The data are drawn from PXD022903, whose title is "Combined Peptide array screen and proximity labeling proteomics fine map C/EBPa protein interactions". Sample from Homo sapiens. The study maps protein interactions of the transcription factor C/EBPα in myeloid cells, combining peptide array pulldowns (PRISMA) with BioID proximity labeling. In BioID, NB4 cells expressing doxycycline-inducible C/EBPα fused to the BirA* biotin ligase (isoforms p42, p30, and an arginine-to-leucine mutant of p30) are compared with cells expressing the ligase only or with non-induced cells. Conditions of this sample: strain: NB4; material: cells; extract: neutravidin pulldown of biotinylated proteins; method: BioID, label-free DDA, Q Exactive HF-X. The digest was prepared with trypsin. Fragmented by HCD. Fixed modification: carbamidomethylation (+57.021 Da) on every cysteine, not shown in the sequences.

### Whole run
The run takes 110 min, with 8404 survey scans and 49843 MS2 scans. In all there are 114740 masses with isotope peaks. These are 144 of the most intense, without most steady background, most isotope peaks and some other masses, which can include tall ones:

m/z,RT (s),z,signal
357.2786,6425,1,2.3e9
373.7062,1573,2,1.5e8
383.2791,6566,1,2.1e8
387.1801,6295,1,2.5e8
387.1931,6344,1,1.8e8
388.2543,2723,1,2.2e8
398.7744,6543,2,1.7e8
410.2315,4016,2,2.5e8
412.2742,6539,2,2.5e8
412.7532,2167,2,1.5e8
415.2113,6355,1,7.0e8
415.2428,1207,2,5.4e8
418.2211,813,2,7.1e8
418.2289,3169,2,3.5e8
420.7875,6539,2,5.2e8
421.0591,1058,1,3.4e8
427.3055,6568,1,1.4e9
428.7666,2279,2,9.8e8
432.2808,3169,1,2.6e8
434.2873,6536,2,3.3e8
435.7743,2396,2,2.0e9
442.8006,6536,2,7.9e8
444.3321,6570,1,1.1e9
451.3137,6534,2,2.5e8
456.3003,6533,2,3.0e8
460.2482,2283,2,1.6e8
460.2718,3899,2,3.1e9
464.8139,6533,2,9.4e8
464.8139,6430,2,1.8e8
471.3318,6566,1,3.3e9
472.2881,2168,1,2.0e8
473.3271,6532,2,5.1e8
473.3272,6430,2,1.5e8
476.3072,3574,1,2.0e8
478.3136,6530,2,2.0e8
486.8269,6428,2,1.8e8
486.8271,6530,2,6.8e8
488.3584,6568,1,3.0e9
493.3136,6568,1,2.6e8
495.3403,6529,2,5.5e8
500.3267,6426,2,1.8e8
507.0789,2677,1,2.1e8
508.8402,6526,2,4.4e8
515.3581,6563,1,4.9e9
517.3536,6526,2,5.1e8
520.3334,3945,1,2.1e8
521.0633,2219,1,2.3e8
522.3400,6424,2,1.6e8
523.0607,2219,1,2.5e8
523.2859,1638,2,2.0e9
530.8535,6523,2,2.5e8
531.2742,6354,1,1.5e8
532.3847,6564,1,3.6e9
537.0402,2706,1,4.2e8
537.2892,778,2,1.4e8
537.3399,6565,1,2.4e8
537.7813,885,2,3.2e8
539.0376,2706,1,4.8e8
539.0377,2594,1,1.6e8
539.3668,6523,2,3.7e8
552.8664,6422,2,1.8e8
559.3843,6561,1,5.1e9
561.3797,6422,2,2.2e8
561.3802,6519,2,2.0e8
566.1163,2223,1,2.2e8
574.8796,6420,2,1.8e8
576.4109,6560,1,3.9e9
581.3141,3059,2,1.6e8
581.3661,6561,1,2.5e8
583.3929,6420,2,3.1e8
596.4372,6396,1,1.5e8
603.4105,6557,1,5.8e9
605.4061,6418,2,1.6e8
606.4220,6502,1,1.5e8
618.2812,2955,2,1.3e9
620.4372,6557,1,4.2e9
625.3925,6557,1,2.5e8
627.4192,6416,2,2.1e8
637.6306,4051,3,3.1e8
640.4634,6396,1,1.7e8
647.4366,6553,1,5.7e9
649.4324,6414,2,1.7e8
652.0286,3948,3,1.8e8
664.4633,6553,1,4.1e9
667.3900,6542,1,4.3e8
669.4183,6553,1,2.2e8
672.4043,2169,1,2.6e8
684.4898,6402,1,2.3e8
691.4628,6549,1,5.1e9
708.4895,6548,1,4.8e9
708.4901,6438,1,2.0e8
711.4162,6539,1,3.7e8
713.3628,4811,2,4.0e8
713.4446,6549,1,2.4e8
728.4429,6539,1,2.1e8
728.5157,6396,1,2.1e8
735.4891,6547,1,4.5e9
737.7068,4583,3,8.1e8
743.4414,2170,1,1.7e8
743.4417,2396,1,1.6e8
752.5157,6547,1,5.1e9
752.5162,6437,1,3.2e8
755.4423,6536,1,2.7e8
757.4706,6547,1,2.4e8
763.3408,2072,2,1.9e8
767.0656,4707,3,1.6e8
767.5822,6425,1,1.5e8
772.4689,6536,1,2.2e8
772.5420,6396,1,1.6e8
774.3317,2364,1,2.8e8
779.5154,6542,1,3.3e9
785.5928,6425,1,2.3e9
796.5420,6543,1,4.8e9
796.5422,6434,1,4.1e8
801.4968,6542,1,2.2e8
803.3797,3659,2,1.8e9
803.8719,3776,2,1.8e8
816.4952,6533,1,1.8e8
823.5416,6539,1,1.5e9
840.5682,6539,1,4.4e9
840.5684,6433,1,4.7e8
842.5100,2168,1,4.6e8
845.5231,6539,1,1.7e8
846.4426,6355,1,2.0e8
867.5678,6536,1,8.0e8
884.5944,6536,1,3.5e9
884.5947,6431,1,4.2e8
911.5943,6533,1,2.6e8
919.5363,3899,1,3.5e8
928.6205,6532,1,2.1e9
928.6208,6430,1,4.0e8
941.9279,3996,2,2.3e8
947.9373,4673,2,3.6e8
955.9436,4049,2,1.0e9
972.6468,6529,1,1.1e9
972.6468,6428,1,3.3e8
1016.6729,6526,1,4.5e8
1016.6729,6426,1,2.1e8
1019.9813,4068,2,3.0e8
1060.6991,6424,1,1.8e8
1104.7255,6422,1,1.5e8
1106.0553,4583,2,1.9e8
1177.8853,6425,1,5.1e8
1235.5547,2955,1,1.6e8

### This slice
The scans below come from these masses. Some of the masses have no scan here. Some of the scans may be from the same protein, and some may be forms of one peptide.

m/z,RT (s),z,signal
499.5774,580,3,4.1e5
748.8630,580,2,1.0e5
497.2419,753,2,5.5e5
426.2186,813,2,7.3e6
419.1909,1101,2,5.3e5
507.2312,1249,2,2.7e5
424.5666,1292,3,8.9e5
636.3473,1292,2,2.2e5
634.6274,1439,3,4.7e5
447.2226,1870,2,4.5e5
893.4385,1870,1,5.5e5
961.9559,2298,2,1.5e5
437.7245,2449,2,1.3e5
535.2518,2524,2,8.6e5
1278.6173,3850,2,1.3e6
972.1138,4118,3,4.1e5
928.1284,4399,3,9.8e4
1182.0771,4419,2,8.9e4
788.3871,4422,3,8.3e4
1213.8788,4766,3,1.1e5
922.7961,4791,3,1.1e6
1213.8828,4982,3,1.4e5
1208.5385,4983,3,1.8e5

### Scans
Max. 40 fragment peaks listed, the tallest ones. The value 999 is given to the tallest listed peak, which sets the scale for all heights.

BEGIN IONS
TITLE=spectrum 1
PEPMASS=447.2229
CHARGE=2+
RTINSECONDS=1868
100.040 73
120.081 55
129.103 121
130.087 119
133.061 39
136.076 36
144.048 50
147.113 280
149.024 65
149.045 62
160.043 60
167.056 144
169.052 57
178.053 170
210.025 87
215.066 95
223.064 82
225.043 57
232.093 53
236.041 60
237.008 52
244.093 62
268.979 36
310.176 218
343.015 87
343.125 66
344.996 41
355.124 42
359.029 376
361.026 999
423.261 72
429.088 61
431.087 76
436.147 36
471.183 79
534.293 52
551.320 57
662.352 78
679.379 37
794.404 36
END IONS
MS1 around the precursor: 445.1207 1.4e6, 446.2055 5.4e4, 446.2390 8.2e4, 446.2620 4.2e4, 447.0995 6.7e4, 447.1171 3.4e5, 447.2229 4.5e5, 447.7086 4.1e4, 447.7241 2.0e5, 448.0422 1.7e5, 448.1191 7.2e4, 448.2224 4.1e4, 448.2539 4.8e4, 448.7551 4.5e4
Matches:
1. (+42.01)-GDQQLYK, 99%
Source protein: Transcriptional-regulating factor 1 (TRERF1, Q96PN7)
Interpreted peaks: 100.04 (b1) | 129.10 (y1-H2O) | 130.09 (y1-NH3) | 136.08 (imm(Y)) | 147.11 (y1) | 215.07 (b2) | 310.18 (y2) | 343.13 (b3) | 423.26 (y3) | 471.18 (b4) | 534.29 (y4-NH3) | 551.32 (y4) | 662.35 (y5-NH3) | 679.38 (y5) | 794.40 (y6)

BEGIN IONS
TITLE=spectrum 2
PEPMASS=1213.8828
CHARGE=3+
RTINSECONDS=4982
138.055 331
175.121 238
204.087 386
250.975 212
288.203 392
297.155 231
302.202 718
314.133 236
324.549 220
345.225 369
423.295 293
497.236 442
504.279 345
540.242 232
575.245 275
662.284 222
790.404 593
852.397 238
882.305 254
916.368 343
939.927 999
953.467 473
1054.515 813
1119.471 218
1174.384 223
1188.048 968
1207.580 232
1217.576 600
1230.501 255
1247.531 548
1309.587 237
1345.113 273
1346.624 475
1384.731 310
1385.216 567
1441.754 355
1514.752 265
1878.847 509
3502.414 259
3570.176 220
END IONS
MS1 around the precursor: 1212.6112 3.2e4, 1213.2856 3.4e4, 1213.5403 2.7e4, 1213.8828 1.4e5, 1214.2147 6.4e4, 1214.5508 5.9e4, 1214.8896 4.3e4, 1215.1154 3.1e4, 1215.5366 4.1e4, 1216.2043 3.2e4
Matches:
1. GNLANSNMM(+15.99)WGAPAQAEPTDGYQYTYSQASEIR with an M+2 precursor, 40%
2. GNLANSNM(+15.99)MWGAPAQAEPTDGYQYTYSQASEIR with an M+2 precursor, 30%
3. GNLANSNMMWGAP(+15.99)AQAEPTDGYQYTYSQASEIR with an M+2 precursor, 10%
The fragments leave the site open.
Source protein: Transcriptional-regulating factor 1 (TRERF1, Q96PN7)
Interpreted peaks (best match): 175.12 (y1) | 288.20 (y2) | 297.16 (int PAQ) | 314.13 (int PTD) | 497.24 (int PAQAE) | 504.28 (y4) | 540.24 (b6-NH3) | 790.40 (y7) | 939.93 (y16^2+) | 953.47 (y8) | 1054.52 (y9) | 1188.05 (y21^2+) | 1217.58 (y10) | 1345.11 (y24^2+) | 1878.85 (y16)

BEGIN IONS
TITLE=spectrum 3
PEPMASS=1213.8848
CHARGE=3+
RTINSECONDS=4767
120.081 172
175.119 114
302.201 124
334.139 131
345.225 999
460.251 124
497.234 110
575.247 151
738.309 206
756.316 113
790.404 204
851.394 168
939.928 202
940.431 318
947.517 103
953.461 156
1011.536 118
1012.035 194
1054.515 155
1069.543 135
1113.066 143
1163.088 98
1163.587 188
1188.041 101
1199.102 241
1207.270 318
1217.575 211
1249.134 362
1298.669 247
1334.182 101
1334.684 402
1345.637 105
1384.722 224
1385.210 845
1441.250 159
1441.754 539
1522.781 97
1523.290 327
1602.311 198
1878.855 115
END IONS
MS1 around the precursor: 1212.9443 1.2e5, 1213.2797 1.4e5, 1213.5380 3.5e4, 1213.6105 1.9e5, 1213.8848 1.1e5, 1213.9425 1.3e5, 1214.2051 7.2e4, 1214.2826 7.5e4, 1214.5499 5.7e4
Matches:
1. GNLANSNMM(+15.99)WGAPAQAEPTDGYQYTYSQASEIR with an M+2 precursor, 40%
2. GNLANSNM(+15.99)MWGAPAQAEPTDGYQYTYSQASEIR with an M+2 precursor, 35%
The fragments leave the site open.
Source protein: Transcriptional-regulating factor 1 (TRERF1, Q96PN7), if the peptide is right
Interpreted peaks (best match): 175.12 (y1) | 790.40 (y7) | 939.93 (y16^2+) | 940.43 (y16^2+ iso1) | 953.46 (y8) | 1054.52 (y9) | 1188.04 (y21^2+) | 1217.58 (y10) | 1345.64 (y11) | 1878.86 (y16)

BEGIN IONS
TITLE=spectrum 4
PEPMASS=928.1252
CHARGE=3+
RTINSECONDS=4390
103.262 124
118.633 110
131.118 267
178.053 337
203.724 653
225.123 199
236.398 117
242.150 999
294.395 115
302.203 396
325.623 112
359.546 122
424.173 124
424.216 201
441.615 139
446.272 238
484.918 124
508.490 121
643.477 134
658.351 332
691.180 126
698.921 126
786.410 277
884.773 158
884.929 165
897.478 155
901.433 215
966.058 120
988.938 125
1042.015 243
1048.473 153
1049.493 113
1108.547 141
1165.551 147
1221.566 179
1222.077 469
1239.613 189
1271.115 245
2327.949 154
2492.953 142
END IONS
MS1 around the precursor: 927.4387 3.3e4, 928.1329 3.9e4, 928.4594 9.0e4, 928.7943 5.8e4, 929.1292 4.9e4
Matches:
1. IQVNNMAQVLHTQSAVM(+15.99)DGAPDSALR, 90%
Source protein: Transcriptional-regulating factor 1 (TRERF1, Q96PN7)
Interpreted peaks: 225.12 (b2-NH3) | 242.15 (b2) | 446.27 (y4) | 658.35 (y6) | 786.41 (y8) | 901.43 (y9) | 1042.02 (y20^2+) | 1048.47 (y10) | 1271.12 (y24^2+)

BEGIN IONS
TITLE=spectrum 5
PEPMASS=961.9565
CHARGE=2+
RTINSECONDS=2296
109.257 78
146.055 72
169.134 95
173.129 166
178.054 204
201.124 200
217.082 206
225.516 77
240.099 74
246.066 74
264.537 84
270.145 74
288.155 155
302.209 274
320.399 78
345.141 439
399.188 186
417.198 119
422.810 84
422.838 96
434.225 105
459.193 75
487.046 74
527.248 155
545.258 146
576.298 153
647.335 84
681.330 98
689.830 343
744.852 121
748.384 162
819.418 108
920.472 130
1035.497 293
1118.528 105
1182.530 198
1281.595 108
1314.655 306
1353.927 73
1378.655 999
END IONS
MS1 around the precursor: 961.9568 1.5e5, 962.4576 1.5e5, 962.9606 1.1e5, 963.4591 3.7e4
Matches:
1. SLSEQPVM(+15.99)DTATATEQAK, 99%
Source protein: Negative elongation factor E (NELFE, P18615)
Interpreted peaks: 173.13 (a2) | 201.12 (b2) | 217.08 (int SE) | 270.15 (b3-H2O) | 288.16 (b3) | 345.14 (int SEQ) | 399.19 (b4-H2O) | 417.20 (b4) | 459.19 (int PVM(+15.99)D) | 527.25 (b5-H2O) | 545.26 (b5) | 576.30 (y5) | 647.34 (y6) | 689.83 (y13^2+) | 744.85 (y14-H2O^2+) | 748.38 (y7) | 819.42 (y8) | 920.47 (y9) | 1035.50 (y10) | 1118.53 (y11-CH4SO) | 1182.53 (y11) | 1281.60 (y12) | 1314.66 (y13-CH4SO) | 1378.66 (y13)

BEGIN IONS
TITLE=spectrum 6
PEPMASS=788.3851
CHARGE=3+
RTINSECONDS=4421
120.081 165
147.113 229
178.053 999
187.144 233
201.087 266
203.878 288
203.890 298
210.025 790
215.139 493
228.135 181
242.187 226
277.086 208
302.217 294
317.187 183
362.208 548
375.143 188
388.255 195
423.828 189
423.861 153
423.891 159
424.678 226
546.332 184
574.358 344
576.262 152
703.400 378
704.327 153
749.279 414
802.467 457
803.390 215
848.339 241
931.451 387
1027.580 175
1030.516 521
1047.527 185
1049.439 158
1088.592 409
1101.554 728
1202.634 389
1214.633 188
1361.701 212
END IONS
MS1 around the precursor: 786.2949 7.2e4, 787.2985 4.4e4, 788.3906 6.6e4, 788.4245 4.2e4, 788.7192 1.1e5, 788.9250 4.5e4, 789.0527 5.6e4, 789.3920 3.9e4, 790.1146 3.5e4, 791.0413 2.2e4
Matches:
1. M(+15.99)ESADQAVAELNGTQVESVQLK, 90%
Source protein: Negative elongation factor E (NELFE, P18615)
Interpreted peaks: 147.11 (y1) | 242.19 (y2-H2O) | 277.09 (b2) | 388.26 (y3) | 574.36 (y5) | 703.40 (y6) | 749.28 (b7) | 802.47 (y7) | 848.34 (b8) | 1088.59 (y10) | 1202.63 (y11)

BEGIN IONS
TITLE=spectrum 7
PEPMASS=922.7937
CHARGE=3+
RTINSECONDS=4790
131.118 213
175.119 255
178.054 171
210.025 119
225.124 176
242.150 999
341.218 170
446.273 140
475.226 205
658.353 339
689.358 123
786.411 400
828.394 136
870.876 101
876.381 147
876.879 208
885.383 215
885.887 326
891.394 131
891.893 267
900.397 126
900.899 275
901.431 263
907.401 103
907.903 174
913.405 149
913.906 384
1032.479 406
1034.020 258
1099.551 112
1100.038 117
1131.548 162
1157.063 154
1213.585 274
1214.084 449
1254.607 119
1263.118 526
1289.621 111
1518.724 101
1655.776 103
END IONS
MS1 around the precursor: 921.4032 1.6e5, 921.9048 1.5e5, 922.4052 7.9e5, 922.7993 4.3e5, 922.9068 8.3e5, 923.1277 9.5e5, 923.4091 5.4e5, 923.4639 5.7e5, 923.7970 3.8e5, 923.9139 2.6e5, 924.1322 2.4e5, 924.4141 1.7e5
Against scan 4, the neutral mass is about 15.99 Da lighter. Recurring here: that scan's b2, y4, y6, y8 and y9. Shifted by that mass, divided by the ion's charge: scan 4's y10 to 1032.48, y20^2+ to 1034.02, y24^2+ to 1263.12.
Matches:
1. IQVNNMAQVLHTQSAVMDGAPDSALR, 99%
Source protein: Transcriptional-regulating factor 1 (TRERF1, Q96PN7)
Interpreted peaks: 175.12 (y1) | 225.12 (b2-NH3) | 242.15 (b2) | 341.22 (b3) | 446.27 (y4) | 658.35 (y6) | 786.41 (y8) | 828.39 (y16^2+) | 901.43 (y9) | 1032.48 (y10) | 1034.02 (y20^2+) | 1131.55 (y11) | 1213.59 (y23^2+) | 1214.08 (y23^2+ iso1) | 1254.61 (y24-NH3^2+) | 1263.12 (y24^2+) | 1289.62 (y13) | 1518.72 (y15) | 1655.78 (y16)

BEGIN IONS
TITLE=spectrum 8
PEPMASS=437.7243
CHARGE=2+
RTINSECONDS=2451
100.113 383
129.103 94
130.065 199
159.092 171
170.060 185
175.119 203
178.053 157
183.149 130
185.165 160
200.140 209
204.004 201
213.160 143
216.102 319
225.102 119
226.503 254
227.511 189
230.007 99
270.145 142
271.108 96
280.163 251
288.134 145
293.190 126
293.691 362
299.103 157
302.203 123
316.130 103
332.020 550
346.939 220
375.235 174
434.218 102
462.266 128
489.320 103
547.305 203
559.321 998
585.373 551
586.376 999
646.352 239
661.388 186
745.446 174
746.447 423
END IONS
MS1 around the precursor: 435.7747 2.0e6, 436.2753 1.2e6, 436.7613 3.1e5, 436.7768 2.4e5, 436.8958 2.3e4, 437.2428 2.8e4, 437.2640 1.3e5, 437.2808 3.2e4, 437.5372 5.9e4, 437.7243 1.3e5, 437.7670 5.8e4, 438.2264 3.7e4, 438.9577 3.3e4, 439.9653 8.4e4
Matches:
1. WEPSLSR, 95%
Source protein: Protein capicua homolog (CIC, Q96RK0)
Interpreted peaks: 159.09 (imm(W)) | 175.12 (y1) | 280.16 (y5^2+) | 288.13 (a2) | 316.13 (b2) | 375.24 (y3) | 462.27 (y4) | 559.32 (y5)

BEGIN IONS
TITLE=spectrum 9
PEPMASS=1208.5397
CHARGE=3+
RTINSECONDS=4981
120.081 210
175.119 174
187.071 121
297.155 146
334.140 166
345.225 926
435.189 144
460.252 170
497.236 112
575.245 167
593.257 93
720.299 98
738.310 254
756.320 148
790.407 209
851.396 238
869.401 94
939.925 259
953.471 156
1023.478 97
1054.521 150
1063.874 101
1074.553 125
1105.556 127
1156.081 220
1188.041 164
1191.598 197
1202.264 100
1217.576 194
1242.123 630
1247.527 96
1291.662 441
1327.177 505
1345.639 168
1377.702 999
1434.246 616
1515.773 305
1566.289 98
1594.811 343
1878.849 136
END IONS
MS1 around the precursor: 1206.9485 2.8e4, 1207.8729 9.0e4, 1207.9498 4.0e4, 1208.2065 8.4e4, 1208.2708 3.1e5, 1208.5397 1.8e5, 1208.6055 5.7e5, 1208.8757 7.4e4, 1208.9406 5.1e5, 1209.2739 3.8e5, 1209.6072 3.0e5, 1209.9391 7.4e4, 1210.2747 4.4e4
Matches:
1. GNLANSNMMWGAPAQAEPTDGYQYTYSQASEIR with an M+2 precursor, 85%
Source protein: Transcriptional-regulating factor 1 (TRERF1, Q96PN7)
Interpreted peaks: 175.12 (y1) | 790.41 (y7) | 939.93 (y16^2+) | 953.47 (y8) | 1054.52 (y9) | 1188.04 (y21^2+) | 1217.58 (y10) | 1247.53 (b12) | 1345.64 (y11) | 1878.85 (y16)

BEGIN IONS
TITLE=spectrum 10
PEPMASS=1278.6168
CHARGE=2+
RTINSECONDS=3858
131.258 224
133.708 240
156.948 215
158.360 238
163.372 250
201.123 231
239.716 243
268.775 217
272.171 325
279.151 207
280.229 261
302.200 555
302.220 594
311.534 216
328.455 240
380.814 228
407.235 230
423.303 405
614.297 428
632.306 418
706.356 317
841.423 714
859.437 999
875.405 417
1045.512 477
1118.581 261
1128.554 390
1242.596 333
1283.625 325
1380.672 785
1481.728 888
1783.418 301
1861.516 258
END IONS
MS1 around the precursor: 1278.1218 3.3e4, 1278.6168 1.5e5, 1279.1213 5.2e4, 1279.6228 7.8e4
Matches:
1. SNSIDGSNVTVTPGPGEQTVDVEPR with an M+1 precursor, 55%
Source protein: Transcriptional-regulating factor 1 (TRERF1, Q96PN7), if the peptide is right
Interpreted peaks: 272.17 (y2) | 841.42 (y16^2+) | 1283.63 (y12) | 1380.67 (y13) | 1481.73 (y14)

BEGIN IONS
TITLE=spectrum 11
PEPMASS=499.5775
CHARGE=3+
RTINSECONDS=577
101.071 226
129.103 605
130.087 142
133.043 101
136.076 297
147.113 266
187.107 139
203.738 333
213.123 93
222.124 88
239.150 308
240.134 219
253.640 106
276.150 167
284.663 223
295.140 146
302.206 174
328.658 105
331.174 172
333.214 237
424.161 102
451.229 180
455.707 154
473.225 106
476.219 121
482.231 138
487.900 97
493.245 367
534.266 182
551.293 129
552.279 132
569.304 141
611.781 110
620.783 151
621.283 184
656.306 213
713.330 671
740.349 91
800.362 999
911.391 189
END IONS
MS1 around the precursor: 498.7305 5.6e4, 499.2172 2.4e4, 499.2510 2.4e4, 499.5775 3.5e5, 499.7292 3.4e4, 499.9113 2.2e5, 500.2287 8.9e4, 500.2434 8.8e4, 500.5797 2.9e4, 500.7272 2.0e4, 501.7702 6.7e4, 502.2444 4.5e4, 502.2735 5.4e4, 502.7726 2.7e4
Matches:
1. QKPGGTQSGYCSVK, 99%
Source protein: Transcriptional-regulating factor 1 (TRERF1, Q96PN7)
Interpreted peaks: 101.07 (a1) | 129.10 (y1-H2O) | 130.09 (y1-NH3) | 133.04 (imm(C(cam))) | 136.08 (imm(Y)) | 147.11 (y1) | 187.11 (int SV) | 239.15 (b2-H2O) | 240.13 (b2-NH3) | 276.15 (b6-H2O^2+) | 328.66 (y5^2+) | 333.21 (y3) | 451.23 (b5-NH3) | 455.71 (y8-H2O^2+) | 476.22 (y4-NH3) | 493.25 (y4) | 551.29 (b6-H2O) | 552.28 (b6-NH3) | 569.30 (b6) | 611.78 (y12-H2O^2+) | 620.78 (y12^2+) | 621.28 (y12^2+ iso1) | 656.31 (y5) | 713.33 (y6) | 800.36 (y7) | 911.39 (y8-NH3)

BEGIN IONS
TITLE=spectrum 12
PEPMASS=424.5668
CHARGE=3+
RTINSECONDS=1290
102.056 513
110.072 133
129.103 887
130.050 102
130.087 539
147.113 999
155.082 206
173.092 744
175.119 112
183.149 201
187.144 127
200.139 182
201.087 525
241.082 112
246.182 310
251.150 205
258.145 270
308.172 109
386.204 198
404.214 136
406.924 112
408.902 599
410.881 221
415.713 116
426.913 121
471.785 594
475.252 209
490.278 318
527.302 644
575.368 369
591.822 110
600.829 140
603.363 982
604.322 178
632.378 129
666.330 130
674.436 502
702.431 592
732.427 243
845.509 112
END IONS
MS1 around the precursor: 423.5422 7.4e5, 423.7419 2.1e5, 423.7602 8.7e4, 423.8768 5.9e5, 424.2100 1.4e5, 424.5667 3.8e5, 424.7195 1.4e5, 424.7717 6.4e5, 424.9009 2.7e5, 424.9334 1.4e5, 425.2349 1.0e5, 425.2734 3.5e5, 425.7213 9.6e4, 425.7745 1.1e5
Matches:
1. AEEPLKTVQEK, 99%
Source protein: Transcriptional-regulating factor 1 (TRERF1, Q96PN7)
Interpreted peaks: 102.06 (imm(E)) | 129.10 (y1-H2O) | 130.09 (y1-NH3) | 147.11 (y1) | 173.09 (a2) | 201.09 (b2) | 258.15 (y2-H2O) | 386.20 (y3-H2O) | 404.21 (y3) | 471.79 (y8^2+) | 527.30 (y9-H2O^2+) | 591.82 (y10-H2O^2+) | 600.83 (y10^2+) | 732.43 (y6) | 845.51 (y7)

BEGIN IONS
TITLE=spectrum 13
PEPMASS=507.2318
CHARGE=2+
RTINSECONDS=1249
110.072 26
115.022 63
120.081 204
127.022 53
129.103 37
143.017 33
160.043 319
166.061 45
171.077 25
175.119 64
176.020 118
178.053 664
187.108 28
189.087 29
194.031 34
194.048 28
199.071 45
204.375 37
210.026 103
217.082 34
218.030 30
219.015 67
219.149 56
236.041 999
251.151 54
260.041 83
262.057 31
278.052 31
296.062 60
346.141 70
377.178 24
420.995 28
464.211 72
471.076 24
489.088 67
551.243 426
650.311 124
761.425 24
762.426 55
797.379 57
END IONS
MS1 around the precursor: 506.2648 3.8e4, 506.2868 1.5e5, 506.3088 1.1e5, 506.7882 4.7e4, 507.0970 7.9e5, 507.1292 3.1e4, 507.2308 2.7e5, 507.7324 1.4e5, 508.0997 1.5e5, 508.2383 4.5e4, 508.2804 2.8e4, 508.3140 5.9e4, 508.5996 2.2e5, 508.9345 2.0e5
Matches:
1. ESFVSSSDR, 99%
Source protein: Negative elongation factor E (NELFE, P18615)
Interpreted peaks: 120.08 (imm(F)) | 175.12 (y1) | 189.09 (a2) | 199.07 (b2-H2O) | 217.08 (b2) | 346.14 (b3-H2O) | 377.18 (y3) | 464.21 (y4) | 551.24 (y5) | 650.31 (y6) | 797.38 (y7)

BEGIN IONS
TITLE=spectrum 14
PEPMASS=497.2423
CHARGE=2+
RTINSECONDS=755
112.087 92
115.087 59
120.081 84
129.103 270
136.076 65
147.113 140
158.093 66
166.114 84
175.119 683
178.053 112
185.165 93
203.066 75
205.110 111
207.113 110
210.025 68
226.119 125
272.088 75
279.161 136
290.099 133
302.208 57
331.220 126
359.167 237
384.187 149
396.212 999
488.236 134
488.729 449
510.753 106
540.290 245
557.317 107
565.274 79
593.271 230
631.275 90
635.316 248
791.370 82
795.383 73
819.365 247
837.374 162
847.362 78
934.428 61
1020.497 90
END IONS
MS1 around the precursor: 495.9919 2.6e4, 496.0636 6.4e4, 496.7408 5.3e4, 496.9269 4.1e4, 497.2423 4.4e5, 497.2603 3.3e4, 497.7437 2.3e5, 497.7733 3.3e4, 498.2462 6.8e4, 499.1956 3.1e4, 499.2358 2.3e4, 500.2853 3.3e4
Matches: not identified

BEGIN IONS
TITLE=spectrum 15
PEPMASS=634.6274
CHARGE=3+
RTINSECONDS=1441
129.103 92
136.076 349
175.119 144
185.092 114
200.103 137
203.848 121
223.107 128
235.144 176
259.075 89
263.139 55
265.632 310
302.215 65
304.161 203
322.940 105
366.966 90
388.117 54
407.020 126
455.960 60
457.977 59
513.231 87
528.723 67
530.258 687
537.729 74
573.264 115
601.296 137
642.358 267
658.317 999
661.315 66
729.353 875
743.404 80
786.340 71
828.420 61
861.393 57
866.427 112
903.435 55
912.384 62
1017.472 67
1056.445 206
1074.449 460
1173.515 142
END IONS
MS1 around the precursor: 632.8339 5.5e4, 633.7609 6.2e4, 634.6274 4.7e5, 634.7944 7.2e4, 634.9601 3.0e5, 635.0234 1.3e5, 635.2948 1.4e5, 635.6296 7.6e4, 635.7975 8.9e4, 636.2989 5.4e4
Matches:
1. YVEEHGAGSSGVAGAPEER, 99%
Source protein: Protein capicua homolog (CIC, Q96RK0)
Interpreted peaks: 136.08 (imm(Y)) | 175.12 (y1) | 200.10 (int AGA) | 235.14 (a2) | 263.14 (b2) | 265.63 (y4^2+) | 304.16 (y2) | 513.23 (y4-NH3) | 528.72 (b11-H2O^2+) | 530.26 (y4) | 537.73 (b11^2+) | 601.30 (y5) | 658.32 (y6) | 729.35 (y7) | 786.34 (b7) | 828.42 (y8) | 861.39 (y18-NH3^2+) | 912.38 (b9-H2O) | 1056.45 (b11-H2O) | 1074.45 (b11) | 1173.52 (b12)

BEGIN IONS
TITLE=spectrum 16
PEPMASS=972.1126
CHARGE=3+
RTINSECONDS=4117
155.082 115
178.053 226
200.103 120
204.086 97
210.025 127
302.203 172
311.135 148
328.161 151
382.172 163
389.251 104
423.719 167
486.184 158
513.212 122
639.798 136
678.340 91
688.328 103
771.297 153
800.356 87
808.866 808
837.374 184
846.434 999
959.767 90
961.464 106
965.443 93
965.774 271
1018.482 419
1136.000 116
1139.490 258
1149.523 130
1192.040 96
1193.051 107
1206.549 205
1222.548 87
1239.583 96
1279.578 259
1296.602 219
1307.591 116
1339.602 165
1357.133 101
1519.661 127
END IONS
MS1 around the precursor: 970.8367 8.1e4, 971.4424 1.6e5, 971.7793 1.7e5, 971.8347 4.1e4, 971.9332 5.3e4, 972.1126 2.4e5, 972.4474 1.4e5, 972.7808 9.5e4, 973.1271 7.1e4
Matches:
1. QAQAMLSSHGDLGPPDTGMGDPASSDLTR with an M+2 precursor, 99%
Source protein: Transcriptional-regulating factor 1 (TRERF1, Q96PN7)
Interpreted peaks: 155.08 (int GP) | 200.10 (b2) | 311.14 (b3-NH3) | 328.16 (b3) | 382.17 (b4-NH3) | 389.25 (y3) | 423.72 (y8^2+) | 513.21 (b5-NH3) | 639.80 (b13-H2O^2+) | 678.34 (y6) | 688.33 (b14-H2O^2+) | 800.36 (b8-NH3) | 808.87 (y16^2+) | 837.37 (y17^2+) | 846.43 (y8) | 961.46 (y9) | 965.44 (precursor-H2O^3+) | 965.77 (precursor-NH3^3+) | 1018.48 (y10) | 1149.52 (y11) | 1192.04 (y24^2+) | 1206.55 (y12) | 1222.55 (b12-NH3) | 1239.58 (b12) | 1279.58 (b13-NH3) | 1296.60 (b13) | 1307.59 (y13) | 1519.66 (y15)

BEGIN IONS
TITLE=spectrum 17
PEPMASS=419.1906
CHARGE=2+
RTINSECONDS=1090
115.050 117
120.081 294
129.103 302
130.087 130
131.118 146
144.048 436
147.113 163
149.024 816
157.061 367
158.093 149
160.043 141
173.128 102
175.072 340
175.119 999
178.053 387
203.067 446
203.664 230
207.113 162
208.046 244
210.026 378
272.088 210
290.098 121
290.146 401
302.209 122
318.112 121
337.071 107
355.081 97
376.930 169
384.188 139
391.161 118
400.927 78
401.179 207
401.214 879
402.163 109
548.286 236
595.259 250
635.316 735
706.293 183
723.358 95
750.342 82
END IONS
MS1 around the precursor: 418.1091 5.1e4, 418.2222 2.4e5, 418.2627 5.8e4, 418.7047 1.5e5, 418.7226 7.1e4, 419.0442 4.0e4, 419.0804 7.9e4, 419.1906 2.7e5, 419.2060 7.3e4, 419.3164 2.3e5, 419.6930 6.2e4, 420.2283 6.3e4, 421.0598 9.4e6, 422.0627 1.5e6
Matches:
1. SDSFPER, 99%
Source protein: Negative elongation factor E (NELFE, P18615)
Interpreted peaks: 120.08 (imm(F)) | 158.09 (y1-NH3) | 175.07 (a2) | 175.12 (y1) | 203.07 (b2) | 272.09 (b3-H2O) | 290.10 (b3) | 384.19 (y3-NH3) | 401.21 (y3) | 548.29 (y4) | 635.32 (y5) | 750.34 (y6)

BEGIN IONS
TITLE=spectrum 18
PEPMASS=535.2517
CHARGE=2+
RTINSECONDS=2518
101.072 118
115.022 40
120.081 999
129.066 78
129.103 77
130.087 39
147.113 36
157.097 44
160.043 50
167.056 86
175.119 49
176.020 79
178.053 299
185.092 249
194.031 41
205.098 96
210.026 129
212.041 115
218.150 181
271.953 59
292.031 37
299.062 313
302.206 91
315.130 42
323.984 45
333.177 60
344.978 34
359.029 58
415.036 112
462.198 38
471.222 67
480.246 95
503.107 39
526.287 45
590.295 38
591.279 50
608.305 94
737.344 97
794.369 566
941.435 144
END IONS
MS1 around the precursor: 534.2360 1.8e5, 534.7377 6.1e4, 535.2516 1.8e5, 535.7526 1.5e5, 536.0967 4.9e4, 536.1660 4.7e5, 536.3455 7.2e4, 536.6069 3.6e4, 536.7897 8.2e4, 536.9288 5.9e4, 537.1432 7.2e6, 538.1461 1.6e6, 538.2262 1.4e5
Matches:
1. GAFGEQFDAK, 99%
Source protein: Transcriptional-regulating factor 1 (TRERF1, Q96PN7)
Interpreted peaks: 101.07 (a2) | 120.08 (imm(F)) | 129.07 (b2) | 129.10 (y1-H2O) | 130.09 (y1-NH3) | 147.11 (y1) | 205.10 (int FG) | 218.15 (y2) | 315.13 (int GEQ) | 333.18 (y3) | 462.20 (b5) | 471.22 (y8^2+) | 480.25 (y4) | 590.30 (y5-H2O) | 591.28 (y5-NH3) | 608.31 (y5) | 737.34 (y6) | 794.37 (y7) | 941.44 (y8)

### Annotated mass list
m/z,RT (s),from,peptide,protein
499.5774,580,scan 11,QKPGGTQSGYCSVK,TRERF1
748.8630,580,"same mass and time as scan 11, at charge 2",QKPGGTQSGYCSVK,TRERF1
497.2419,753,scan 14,unknown,-
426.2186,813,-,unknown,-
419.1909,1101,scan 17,SDSFPER,NELFE
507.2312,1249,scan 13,ESFVSSSDR,NELFE
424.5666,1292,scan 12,AEEPLKTVQEK,TRERF1
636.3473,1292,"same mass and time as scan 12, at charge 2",AEEPLKTVQEK,TRERF1
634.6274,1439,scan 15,YVEEHGAGSSGVAGAPEER,CIC
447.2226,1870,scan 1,(+42.01)-GDQQLYK,TRERF1
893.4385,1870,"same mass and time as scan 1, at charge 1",(+42.01)-GDQQLYK,TRERF1
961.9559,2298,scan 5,SLSEQPVM(+15.99)DTATATEQAK,NELFE
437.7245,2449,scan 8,WEPSLSR,CIC
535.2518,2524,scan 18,GAFGEQFDAK,TRERF1
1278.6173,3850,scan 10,SNSIDGSNVTVTPGPGEQTVDVEPR with an M+1 precursor (uncertain),"TRERF1, if the peptide is right"
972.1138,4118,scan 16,QAQAMLSSHGDLGPPDTGMGDPASSDLTR with an M+2 precursor,TRERF1
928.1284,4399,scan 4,IQVNNMAQVLHTQSAVM(+15.99)DGAPDSALR,TRERF1
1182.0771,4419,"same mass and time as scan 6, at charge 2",M(+15.99)ESADQAVAELNGTQVESVQLK,NELFE
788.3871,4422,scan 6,M(+15.99)ESADQAVAELNGTQVESVQLK,NELFE
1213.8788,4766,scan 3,GNLANSNMM(+15.99)WGAPAQAEPTDGYQYTYSQASEIR with an M+2 precursor (only a guess),"TRERF1, if the peptide is right"
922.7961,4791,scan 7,IQVNNMAQVLHTQSAVMDGAPDSALR,TRERF1
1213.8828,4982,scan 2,GNLANSNMM(+15.99)WGAPAQAEPTDGYQYTYSQASEIR with an M+2 precursor (site uncertain),TRERF1
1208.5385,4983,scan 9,GNLANSNMMWGAPAQAEPTDGYQYTYSQASEIR with an M+2 precursor,TRERF1

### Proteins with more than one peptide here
- Scans 1, 2, 4, 7, 9, 11, 12, 16 and 18: 7 peptides of Transcriptional-regulating factor 1 (TRERF1, Q96PN7). These scans cover residues 2-8, 99-131, 157-182, 415-443, 500-509, 641-651 and 1055-1068 of its 1200 residues. Scans 3 and 10 may belong here too.
- Scans 5, 6, 13 and 17: 4 peptides of Negative elongation factor E (NELFE, P18615). These scans cover residues 49-66, 134-142, 249-255 and 305-326 of its 380 residues.
- Scans 8 and 15: 2 peptides of Protein capicua homolog (CIC, Q96RK0). These scans cover residues 102-108 and 122-140 of its 2517 residues.